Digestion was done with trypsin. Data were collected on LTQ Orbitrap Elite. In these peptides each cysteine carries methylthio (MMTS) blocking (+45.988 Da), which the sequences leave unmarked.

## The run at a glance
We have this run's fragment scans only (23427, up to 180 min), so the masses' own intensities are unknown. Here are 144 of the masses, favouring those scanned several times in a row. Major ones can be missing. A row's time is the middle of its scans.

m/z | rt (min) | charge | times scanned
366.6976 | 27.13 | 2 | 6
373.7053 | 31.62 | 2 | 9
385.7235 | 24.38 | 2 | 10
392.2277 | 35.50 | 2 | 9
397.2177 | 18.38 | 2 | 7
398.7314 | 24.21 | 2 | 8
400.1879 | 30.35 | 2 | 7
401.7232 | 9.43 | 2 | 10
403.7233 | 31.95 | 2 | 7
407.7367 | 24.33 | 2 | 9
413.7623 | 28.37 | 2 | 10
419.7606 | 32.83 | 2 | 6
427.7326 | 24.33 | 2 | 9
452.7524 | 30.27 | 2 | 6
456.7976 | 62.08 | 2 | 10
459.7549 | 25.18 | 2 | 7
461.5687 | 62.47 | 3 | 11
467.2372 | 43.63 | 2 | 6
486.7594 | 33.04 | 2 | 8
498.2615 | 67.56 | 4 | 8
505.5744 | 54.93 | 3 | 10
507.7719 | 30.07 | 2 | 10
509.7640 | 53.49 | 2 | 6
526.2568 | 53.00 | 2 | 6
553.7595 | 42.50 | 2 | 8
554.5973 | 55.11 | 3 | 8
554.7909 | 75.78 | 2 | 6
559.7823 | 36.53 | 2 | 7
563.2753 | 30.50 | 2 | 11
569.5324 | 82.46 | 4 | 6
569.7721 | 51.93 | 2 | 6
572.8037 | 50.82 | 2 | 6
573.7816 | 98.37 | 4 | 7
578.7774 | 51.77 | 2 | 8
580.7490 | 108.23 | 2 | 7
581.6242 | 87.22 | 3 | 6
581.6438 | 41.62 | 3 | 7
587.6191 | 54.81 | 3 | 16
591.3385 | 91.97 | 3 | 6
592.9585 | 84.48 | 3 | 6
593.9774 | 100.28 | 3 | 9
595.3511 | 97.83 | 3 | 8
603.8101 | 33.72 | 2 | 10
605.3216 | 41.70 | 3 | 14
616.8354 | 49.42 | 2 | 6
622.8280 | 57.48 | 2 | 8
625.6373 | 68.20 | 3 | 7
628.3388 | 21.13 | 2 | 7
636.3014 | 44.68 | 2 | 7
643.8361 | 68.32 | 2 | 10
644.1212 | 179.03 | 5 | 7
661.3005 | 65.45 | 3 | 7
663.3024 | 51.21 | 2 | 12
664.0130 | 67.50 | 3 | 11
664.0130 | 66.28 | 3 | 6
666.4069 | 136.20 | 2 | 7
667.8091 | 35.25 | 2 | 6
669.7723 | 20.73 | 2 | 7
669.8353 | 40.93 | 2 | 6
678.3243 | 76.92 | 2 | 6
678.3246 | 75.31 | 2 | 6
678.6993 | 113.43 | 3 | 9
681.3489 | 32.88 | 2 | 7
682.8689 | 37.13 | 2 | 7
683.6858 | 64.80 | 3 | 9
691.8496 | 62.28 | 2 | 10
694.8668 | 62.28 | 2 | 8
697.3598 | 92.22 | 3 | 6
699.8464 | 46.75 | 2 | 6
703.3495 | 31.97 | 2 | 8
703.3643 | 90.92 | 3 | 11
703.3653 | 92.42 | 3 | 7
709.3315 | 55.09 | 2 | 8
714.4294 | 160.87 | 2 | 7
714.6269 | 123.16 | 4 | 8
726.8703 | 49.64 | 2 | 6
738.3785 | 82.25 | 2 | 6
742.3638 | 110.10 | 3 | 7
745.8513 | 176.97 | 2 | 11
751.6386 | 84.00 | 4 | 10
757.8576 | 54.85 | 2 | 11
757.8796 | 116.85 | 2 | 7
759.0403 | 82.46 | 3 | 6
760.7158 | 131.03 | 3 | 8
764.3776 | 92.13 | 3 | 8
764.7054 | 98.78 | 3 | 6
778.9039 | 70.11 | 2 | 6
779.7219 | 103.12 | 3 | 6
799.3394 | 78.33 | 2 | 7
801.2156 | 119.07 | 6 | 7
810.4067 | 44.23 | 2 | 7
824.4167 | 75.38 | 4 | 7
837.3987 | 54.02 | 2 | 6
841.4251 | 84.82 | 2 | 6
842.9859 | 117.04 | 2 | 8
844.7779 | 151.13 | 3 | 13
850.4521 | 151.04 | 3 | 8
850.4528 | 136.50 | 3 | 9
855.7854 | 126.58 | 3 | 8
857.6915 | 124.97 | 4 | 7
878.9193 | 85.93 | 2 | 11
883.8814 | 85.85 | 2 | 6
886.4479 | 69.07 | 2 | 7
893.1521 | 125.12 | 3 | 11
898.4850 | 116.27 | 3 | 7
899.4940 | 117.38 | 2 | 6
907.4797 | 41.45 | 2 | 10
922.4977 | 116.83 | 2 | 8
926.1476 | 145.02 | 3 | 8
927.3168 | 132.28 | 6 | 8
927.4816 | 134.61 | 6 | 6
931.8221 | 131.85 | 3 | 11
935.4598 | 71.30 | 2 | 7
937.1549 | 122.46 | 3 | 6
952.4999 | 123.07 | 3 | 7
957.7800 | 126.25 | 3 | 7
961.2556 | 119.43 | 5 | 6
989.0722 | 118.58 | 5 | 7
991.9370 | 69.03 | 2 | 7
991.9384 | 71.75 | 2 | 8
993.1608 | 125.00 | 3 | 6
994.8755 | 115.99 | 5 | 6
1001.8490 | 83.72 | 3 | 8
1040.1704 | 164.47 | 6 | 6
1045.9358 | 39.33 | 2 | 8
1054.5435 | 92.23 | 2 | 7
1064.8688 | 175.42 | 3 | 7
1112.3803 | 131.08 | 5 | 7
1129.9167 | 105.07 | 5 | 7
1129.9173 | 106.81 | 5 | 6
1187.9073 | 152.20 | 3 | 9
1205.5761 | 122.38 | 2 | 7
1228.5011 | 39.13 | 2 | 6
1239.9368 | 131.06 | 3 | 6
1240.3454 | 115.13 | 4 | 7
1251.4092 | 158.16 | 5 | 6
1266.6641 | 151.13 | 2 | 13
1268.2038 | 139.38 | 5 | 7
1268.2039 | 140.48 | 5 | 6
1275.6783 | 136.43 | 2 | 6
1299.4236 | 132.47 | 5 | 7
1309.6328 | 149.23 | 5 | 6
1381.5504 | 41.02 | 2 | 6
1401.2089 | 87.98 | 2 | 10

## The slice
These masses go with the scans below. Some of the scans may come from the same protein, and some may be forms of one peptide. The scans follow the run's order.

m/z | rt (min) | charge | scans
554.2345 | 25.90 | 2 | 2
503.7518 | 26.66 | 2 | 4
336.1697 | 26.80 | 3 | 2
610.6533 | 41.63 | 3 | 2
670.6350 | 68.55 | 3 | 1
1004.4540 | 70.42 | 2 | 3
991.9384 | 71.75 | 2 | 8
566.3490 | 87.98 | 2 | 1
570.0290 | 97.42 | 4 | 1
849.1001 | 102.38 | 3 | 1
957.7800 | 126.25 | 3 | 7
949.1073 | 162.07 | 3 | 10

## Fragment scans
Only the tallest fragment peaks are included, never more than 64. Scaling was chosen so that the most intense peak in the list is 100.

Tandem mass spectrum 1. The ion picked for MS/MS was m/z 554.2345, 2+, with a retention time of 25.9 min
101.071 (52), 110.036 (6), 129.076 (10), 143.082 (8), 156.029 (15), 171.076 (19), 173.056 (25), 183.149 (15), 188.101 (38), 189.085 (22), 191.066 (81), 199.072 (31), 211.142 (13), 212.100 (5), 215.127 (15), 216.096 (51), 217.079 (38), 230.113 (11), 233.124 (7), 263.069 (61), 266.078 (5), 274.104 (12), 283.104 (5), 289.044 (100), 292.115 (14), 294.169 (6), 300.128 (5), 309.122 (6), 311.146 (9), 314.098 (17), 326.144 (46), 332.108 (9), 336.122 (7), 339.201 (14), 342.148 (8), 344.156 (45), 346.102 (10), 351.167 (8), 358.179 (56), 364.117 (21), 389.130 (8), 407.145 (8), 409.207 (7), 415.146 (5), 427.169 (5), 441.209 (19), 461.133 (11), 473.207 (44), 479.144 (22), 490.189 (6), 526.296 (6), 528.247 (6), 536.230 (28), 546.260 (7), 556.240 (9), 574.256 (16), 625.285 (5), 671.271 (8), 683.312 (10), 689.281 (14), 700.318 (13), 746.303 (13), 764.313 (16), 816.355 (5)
Peptide candidates:
  NTQPIM[+15.9949]DTDG | firm
Peak labels:
191.07: y2
358.18: int(PIM[+15.9949])
101.07: imm Q
216.10: b2
326.14: b3-H2O
344.16: b3
473.21: int(PIM[+15.9949]D)
188.10: a2
199.07: b2-NH3
173.06: y2-H2O
479.14: int(M[+15.9949]DTD)
364.12: int(M[+15.9949]DT)
441.21: b4
314.10: int(DTD-H2O)
764.31: y7
574.26: int(PIM[+15.9949]DT)
689.28: int(PIM[+15.9949]DTD)
292.12: y3
339.20: int(QPI)
746.30: y7-H2O
700.32: y7-CH4SO
274.10: y3-H2O
683.31: b6-H2O
332.11: int(DTD)
407.15: y4
389.13: y4-H2O
816.36: b7

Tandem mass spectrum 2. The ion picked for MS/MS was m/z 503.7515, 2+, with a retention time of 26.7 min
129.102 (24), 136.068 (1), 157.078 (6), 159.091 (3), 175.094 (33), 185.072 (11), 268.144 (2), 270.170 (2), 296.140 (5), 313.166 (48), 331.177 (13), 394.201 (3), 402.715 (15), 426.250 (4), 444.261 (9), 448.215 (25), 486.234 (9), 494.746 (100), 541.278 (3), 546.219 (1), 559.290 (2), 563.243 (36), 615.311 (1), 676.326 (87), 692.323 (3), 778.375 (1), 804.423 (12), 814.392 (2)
Peptide candidates:
  W[+15.9949]KIDGSER | good
Peak labels:
494.75: prec-H2O^2
676.33: y6
313.17: b2-H2O
563.24: y5
448.22: y4
402.72: y7^2
331.18: b2
804.42: y7
444.26: b3
426.25: b3-H2O
159.09: imm W
541.28: b4-H2O
394.20: y7-NH3^2
559.29: b4
546.22: y5-NH3

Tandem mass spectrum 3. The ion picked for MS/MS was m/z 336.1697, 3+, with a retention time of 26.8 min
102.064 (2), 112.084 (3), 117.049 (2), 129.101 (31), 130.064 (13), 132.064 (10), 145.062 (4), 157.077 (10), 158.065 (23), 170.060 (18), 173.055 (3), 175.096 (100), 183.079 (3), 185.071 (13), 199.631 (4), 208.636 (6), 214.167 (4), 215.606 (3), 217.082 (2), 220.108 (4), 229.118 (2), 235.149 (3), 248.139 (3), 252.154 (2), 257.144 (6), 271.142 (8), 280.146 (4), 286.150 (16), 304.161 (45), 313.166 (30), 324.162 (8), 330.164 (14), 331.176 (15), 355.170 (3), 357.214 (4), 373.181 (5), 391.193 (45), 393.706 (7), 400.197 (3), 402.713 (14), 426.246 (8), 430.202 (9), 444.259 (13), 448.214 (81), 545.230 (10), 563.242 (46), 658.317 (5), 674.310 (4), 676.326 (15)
Same neutral mass as scan 2, in a different charge state and at about the same time. The peaks in common include scan 2's b2, b3, y4, y5, y6 and y7^2.
Peptide candidates:
  W[+15.9949]KIDGSER | good
Peak labels:
448.21: y4
563.24: y5
304.16: y2
391.19: y3
313.17: b2-H2O
286.15: y2-H2O
676.33: y6
331.18: b2
402.71: y7^2
330.16: prec-H2O^3
444.26: b3
545.23: y5-H2O
430.20: y4-H2O
271.14: b4-H2O^2
426.25: b3-H2O
393.71: y7-H2O^2
373.18: y3-H2O
658.32: y6-H2O
357.21: int(KID)
280.15: b4^2
215.61: y4-H2O^2
173.06: int(DG)
229.12: int(ID)
217.08: int(SE)

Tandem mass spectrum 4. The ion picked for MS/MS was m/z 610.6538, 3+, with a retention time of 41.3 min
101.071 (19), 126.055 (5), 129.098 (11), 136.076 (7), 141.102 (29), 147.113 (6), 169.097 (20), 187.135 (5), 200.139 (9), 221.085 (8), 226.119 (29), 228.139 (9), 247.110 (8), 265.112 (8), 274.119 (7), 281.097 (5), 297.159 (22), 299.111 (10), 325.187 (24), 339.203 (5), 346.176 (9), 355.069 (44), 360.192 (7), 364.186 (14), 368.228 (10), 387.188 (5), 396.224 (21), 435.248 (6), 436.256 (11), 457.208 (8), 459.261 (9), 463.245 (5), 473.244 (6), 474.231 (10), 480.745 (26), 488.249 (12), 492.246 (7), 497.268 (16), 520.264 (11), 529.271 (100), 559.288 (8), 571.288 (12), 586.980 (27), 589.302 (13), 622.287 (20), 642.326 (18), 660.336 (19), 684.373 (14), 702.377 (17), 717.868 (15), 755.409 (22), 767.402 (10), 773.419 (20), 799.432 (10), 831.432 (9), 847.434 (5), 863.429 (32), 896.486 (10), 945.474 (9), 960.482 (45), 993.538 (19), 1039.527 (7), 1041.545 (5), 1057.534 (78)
Peptide candidates:
  APQVYTIPPP[+15.9949]KEQM[+15.9949]AK | tentative
  APQVYTIPP[+15.9949]PKEQM[+15.9949]AK | speculative
Peak labels under the best match:
529.27: y9^2
1057.53: y9
960.48: y8
863.43: y7
141.10: a2
226.12: int(PQ)
480.75: y8^2
325.19: int(PQV)
755.41: b7-H2O
297.16: b3
396.22: b4
169.10: b2
773.42: b7
622.29: y5
660.34: b6
993.54: y9-CH4SO
101.07: imm Q
642.33: b6-H2O
702.38: int(PQVYTI)
717.87: y12^2
364.19: int(VYT)
589.30: int(PQVYT)
488.25: int(PQVY)
520.26: y9-H2O^2
436.26: int(PPP[+15.9949]K)
896.49: y8-CH4SO
368.23: a4
799.43: y7-CH4SO
767.40: y13^2
831.43: y14^2
346.18: int(VYT-H2O)
200.14: y2-H2O
559.29: b5
1039.53: y9-H2O
492.25: int(QVYT)
136.08: imm Y
147.11: y1
339.20: int(PP[+15.9949]K)

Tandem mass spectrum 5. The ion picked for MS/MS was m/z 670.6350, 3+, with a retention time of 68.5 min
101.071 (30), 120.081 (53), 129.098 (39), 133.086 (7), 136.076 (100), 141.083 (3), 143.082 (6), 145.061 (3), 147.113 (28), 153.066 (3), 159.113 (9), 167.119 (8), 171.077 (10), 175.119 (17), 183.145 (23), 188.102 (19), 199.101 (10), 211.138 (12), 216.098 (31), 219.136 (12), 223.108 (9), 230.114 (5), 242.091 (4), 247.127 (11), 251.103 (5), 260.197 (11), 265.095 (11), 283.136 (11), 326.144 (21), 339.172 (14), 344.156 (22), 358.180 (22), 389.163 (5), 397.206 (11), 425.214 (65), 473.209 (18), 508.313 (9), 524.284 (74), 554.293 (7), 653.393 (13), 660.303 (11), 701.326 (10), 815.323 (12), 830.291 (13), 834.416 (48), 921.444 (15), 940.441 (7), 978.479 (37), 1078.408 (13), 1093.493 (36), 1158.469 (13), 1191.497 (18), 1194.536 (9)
Peptide candidates:
  NTQPIM[+15.9949]DTDGS[+27.9949]YFVYSK | speculative
  NTQPIM[+15.9949]DTDGSYFVYS[+27.9949]K | speculative
Peak labels under the best match:
136.08: imm Y
120.08: imm F
1093.49: y9
216.10: b2
101.07: imm Q
147.11: y1
344.16: b3
358.18: int(PIM[+15.9949])
326.14: b3-H2O
188.10: a2
473.21: int(PIM[+15.9949]D)
921.44: y7
397.21: y3
701.33: b6
1194.54: y10
554.29: b5

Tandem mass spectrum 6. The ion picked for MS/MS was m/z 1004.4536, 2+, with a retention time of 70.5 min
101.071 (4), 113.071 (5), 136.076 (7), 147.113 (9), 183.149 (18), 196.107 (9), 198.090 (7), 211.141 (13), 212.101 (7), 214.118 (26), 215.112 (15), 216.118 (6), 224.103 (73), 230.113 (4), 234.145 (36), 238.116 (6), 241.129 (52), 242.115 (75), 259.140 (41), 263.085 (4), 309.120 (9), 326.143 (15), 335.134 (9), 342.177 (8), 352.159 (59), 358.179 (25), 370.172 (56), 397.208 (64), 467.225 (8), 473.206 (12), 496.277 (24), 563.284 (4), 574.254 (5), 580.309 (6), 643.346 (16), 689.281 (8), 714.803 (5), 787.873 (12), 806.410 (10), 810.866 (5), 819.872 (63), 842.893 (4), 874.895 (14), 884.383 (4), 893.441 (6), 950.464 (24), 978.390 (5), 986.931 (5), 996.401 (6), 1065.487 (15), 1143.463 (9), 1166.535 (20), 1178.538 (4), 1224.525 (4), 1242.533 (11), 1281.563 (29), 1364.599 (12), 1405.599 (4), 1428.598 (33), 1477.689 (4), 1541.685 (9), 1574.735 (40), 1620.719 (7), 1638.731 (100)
Peptide candidates:
  [+26.0157]-NTQPIM[+15.9949]DTDGSYFVYSK | good
Peak labels:
1638.73: y14
242.12: b2
224.10: b2-H2O
397.21: y3
819.87: y14^2
352.16: b3-H2O
370.17: b3
1574.74: y14-CH4SO
234.15: y2
1428.60: y12
1281.56: y11
214.12: a2
358.18: int(PIM[+15.9949])
950.46: y8
496.28: y4
1166.54: y10
643.35: y5
1065.49: y9
874.90: y15-H2O^2
1364.60: y12-CH4SO
473.21: int(PIM[+15.9949]D)
787.87: y14-CH4SO^2
806.41: y6
147.11: y1
1541.69: y13
467.23: b4
689.28: int(PIM[+15.9949]DTD)
342.18: a3
136.08: imm Y
1620.72: y14-H2O
212.10: int(TQ-H2O)
580.31: b5
893.44: y7
113.07: a1
810.87: y14-H2O^2
714.80: y12^2
574.25: int(PIM[+15.9949]DT)
230.11: int(TQ)
101.07: imm Q
563.28: b5-NH3
1477.69: y13-CH4SO

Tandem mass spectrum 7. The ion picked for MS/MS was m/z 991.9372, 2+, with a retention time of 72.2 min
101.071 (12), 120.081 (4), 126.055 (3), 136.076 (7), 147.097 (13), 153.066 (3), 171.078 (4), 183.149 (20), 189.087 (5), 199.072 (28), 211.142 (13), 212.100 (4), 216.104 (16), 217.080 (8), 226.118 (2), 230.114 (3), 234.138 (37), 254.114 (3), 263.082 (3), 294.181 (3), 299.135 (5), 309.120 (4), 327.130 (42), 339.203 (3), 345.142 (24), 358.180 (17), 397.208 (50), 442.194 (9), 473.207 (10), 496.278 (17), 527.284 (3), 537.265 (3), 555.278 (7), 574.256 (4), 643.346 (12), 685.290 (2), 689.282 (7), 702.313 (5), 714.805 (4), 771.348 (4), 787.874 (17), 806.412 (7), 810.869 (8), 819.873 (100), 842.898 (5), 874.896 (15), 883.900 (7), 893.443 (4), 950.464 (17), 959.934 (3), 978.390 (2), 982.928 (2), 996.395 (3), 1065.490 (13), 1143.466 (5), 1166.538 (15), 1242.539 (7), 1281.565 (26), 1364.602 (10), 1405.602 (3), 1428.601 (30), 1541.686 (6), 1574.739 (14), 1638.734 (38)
Against scan 6, this peptide measures about 25.03 Da lighter. Shared peaks include that scan's y9, y10, y11, y12, y12^2, y13, y14 and y14^2. Shifted by that mass: that scan's b2 to 217.08, b3 to 345.14, b4 to 442.19, b5 to 555.28.
Peptide candidates:
  N[+0.9840]TQPIM[+15.9949]DTDGSYFVYSK | firm
Peak labels:
819.87: y14^2
397.21: y3
327.13: b3-H2O
1638.73: y14
1428.60: y12
199.07: b2-H2O
1281.57: y11
345.14: b3
183.15: int(PI-CO)
358.18: int(PIM[+15.9949])
496.28: y4
950.46: y8
787.87: y14-CH4SO^2
1166.54: y10
874.90: y15-H2O^2
1574.74: y14-CH4SO
1065.49: y9
211.14: int(PI)
643.35: y5
101.07: imm Q
1364.60: y12-CH4SO
473.21: int(PIM[+15.9949]D)
442.19: b4
810.87: y14-H2O^2
217.08: b2
883.90: y15^2
806.41: y6
689.28: int(PIM[+15.9949]DTD)
555.28: b5
136.08: imm Y
1541.69: y13
189.09: a2
702.31: b6
714.81: y12^2
120.08: imm F
771.35: y13^2
574.26: int(PIM[+15.9949]DT)
893.44: y7
230.11: int(TQ)
537.27: b5-H2O
527.28: a5
339.20: int(QPI)
959.93: prec-CH4SO^2
982.93: prec-H2O^2
685.29: b6-NH3
226.12: int(QP)

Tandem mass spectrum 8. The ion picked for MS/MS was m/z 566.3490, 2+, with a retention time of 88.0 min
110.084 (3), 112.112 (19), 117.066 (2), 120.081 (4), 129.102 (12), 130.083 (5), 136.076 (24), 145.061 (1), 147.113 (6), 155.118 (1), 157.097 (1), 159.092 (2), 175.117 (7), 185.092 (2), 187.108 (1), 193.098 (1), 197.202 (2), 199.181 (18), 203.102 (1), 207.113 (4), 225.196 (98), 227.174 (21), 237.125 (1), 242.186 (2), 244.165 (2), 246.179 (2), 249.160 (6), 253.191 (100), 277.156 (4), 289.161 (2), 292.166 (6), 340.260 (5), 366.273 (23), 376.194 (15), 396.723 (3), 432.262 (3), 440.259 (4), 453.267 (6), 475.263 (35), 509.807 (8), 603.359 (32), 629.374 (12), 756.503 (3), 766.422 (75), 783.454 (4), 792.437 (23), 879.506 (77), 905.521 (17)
Peptide candidates: no confident match

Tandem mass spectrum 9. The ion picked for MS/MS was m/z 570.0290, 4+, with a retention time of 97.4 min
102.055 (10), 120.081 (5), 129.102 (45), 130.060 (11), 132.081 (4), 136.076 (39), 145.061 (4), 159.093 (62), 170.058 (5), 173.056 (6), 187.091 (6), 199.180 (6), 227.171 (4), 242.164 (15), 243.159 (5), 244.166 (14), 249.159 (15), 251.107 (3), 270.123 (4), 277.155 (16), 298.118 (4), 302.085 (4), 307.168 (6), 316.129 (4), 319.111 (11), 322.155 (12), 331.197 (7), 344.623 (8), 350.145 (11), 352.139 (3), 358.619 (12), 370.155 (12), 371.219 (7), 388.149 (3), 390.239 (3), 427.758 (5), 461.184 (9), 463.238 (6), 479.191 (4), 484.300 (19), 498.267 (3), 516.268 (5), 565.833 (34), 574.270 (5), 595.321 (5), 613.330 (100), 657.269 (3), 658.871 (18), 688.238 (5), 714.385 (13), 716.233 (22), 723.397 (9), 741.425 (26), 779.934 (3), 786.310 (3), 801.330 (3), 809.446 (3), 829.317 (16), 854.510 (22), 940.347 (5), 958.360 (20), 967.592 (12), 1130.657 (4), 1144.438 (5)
Peptide candidates:
  ASQN[+0.9840]VGSDVAWYQQKPGQSPK at M+1 | tentative
  ASQNVGSDVAWYQ[+0.9840]QKPGQSPK at M+1 | speculative
  ASQNVGSDVAWYQQ[+0.9840]KPGQSPK at M+1 | speculative
  ASQ[+0.9840]NVGSDVAWYQQKPGQSPK at M+1 | speculative
Peak labels under the best match:
613.33: y6
159.09: imm W
129.10: y1-H2O
136.08: imm Y
741.43: y7
244.17: y2
371.22: y7^2
331.20: y3
307.17: y6^2
595.32: y6-H2O
498.27: y5-H2O

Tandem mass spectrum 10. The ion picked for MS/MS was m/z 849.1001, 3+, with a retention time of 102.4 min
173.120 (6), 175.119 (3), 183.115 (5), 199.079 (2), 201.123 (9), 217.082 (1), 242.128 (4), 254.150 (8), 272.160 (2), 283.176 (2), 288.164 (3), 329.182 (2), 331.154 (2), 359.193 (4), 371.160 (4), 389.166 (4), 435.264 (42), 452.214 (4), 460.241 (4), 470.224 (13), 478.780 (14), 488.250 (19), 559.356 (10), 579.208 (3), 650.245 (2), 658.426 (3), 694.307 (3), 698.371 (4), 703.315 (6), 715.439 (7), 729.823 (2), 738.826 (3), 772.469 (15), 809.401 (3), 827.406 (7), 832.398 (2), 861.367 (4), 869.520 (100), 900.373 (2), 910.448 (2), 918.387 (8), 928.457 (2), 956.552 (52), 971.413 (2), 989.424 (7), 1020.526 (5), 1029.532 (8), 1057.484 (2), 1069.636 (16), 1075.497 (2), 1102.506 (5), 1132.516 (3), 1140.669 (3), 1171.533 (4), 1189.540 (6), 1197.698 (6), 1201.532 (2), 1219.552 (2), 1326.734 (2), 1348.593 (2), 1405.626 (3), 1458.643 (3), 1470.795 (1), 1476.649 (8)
Peptide candidates:
  VTASEPLETM[+15.9949]GSEGALSPGGVASLLR | firm
Peak labels:
869.52: y9
956.55: y10
435.26: y9^2
1069.64: y11
772.47: y8
478.78: y10^2
470.22: b5-H2O
559.36: y5
201.12: b2
254.15: b3-H2O
1029.53: y21^2
1476.65: b15
715.44: y7
827.41: b8
1197.70: y13
183.12: b2-H2O
1020.53: y21-H2O^2
698.37: b7
359.19: b4
389.17: int(TASE)
1458.64: b15-H2O
175.12: y1
658.43: y6
1140.67: y12
1405.63: b14
1132.52: b11
1075.50: b10
1326.73: y14
928.46: b9
272.16: b3
910.45: b9-H2O
1219.55: b12
329.18: int(GALS)
1201.53: b12-H2O
1057.48: b10-H2O
1348.59: b13
217.08: int(SE)
1470.80: y16

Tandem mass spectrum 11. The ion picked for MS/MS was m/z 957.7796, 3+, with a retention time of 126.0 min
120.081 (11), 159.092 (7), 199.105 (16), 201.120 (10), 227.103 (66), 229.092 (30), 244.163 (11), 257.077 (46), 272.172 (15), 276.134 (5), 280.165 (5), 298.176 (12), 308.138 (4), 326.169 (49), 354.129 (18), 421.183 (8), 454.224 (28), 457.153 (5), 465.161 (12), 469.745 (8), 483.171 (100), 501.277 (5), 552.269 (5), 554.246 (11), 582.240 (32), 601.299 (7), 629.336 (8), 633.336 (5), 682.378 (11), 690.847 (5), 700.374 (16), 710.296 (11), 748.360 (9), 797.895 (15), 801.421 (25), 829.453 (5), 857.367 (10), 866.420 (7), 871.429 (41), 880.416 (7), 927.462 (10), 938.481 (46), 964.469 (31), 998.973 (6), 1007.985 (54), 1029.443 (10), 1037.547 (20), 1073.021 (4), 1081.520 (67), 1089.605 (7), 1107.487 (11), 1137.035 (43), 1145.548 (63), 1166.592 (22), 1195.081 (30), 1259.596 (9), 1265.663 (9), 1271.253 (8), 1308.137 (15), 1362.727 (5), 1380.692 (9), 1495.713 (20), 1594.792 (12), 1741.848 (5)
Peptide candidates:
  [+26.0157]-DDPEVQFSWFVDDVEVHTAQTQPR | good
Peak labels:
483.17: b4
1081.52: y18^2
227.10: int(PE)
1145.55: y19^2
1007.99: y17^2
326.17: int(PEV)
938.48: y8
257.08: b2
1137.04: y19-NH3^2
871.43: y15^2
582.24: b5
964.47: y16^2
1195.08: y20^2
801.42: y7
1166.59: y10
1495.71: y13
1037.55: y9
354.13: b3
700.37: y6
797.90: y14^2
1308.14: y22^2
272.17: y2
1594.79: y14
465.16: b4-H2O
554.25: a5
120.08: imm F
710.30: b6
857.37: b7
1380.69: y12
1259.60: y21^2
748.36: y13^2
1265.66: y11
629.34: y5
469.75: y8^2
159.09: imm W
601.30: int(PEVQF)
998.97: y17-H2O^2
1741.85: y15
633.34: y11^2
501.28: y4
690.85: y12^2
276.13: int(QF)

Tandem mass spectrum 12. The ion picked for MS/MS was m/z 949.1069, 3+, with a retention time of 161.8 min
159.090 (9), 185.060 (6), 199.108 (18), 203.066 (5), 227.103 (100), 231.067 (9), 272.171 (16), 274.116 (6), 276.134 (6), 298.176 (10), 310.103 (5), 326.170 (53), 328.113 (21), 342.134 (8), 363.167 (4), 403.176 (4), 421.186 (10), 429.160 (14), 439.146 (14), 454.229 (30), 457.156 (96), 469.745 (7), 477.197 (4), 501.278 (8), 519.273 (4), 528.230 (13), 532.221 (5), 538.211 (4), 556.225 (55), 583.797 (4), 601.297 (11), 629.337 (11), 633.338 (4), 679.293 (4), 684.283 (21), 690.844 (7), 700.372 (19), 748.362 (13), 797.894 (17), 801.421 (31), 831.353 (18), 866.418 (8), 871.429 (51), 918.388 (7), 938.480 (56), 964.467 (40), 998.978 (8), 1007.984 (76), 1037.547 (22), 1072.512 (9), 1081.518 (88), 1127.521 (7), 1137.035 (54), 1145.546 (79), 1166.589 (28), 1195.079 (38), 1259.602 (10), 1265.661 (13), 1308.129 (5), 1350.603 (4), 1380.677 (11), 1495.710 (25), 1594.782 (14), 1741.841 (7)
Relative to scan 11, this peptide measures about 26.02 Da lighter. Recurring here: that scan's y15^2, y16^2, y17^2, y18^2, y19^2, y20^2, y21^2 and y22^2. Shifted by that mass: that scan's b3 to 328.11, b4 to 457.16, b5 to 556.23, b6 to 684.28, b7 to 831.35.
Peptide candidates:
  DDPEVQFSWFVDDVEVHTAQTQPR | firm
Peak labels:
227.10: int(PE)
457.16: b4
1081.52: y18^2
1145.55: y19^2
1007.98: y17^2
938.48: y8
556.23: b5
1137.04: y19-NH3^2
326.17: int(PEV)
871.43: y15^2
964.47: y16^2
1195.08: y20^2
801.42: y7
454.23: int(PEVQ)
1166.59: y10
1495.71: y13
1037.55: y9
328.11: b3
684.28: b6
700.37: y6
831.35: b7
199.11: int(PE-CO)
797.89: y14^2
272.17: y2
429.16: a4
439.15: b4-H2O
1594.78: y14
748.36: y13^2
528.23: a5
1265.66: y11
629.34: y5
1380.68: y12
601.30: int(PEVQF)
421.19: int(FSW)
1259.60: y21^2
1072.51: y18-H2O^2
159.09: imm W
501.28: y4
998.98: y17-H2O^2
1741.84: y15
469.75: y8^2
918.39: b8
690.84: y12^2
276.13: int(QF)
274.12: int(SW)
203.07: a2
310.10: b3-H2O
1308.13: y22^2
633.34: y11^2
1350.60: b11
519.27: y9^2
363.17: int(QFS)
538.21: b5-H2O
477.20: int(FVDD)
583.80: y10^2
403.18: int(FSW-H2O)

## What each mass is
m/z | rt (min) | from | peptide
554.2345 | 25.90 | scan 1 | NTQPIM[+15.9949]DTDG
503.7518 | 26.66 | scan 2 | W[+15.9949]KIDGSER
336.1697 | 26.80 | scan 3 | W[+15.9949]KIDGSER
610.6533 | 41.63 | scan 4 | APQVYTIPPP[+15.9949]KEQM[+15.9949]AK (only a guess)
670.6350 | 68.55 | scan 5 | NTQPIM[+15.9949]DTDGS[+27.9949]YFVYSK (only a guess)
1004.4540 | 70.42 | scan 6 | [+26.0157]-NTQPIM[+15.9949]DTDGSYFVYSK
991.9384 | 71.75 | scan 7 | N[+0.9840]TQPIM[+15.9949]DTDGSYFVYSK
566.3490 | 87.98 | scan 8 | unlabelled
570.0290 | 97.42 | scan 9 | ASQN[+0.9840]VGSDVAWYQQKPGQSPK at M+1 (uncertain)
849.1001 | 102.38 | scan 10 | VTASEPLETM[+15.9949]GSEGALSPGGVASLLR
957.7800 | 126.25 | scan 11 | [+26.0157]-DDPEVQFSWFVDDVEVHTAQTQPR
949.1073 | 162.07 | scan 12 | DDPEVQFSWFVDDVEVHTAQTQPR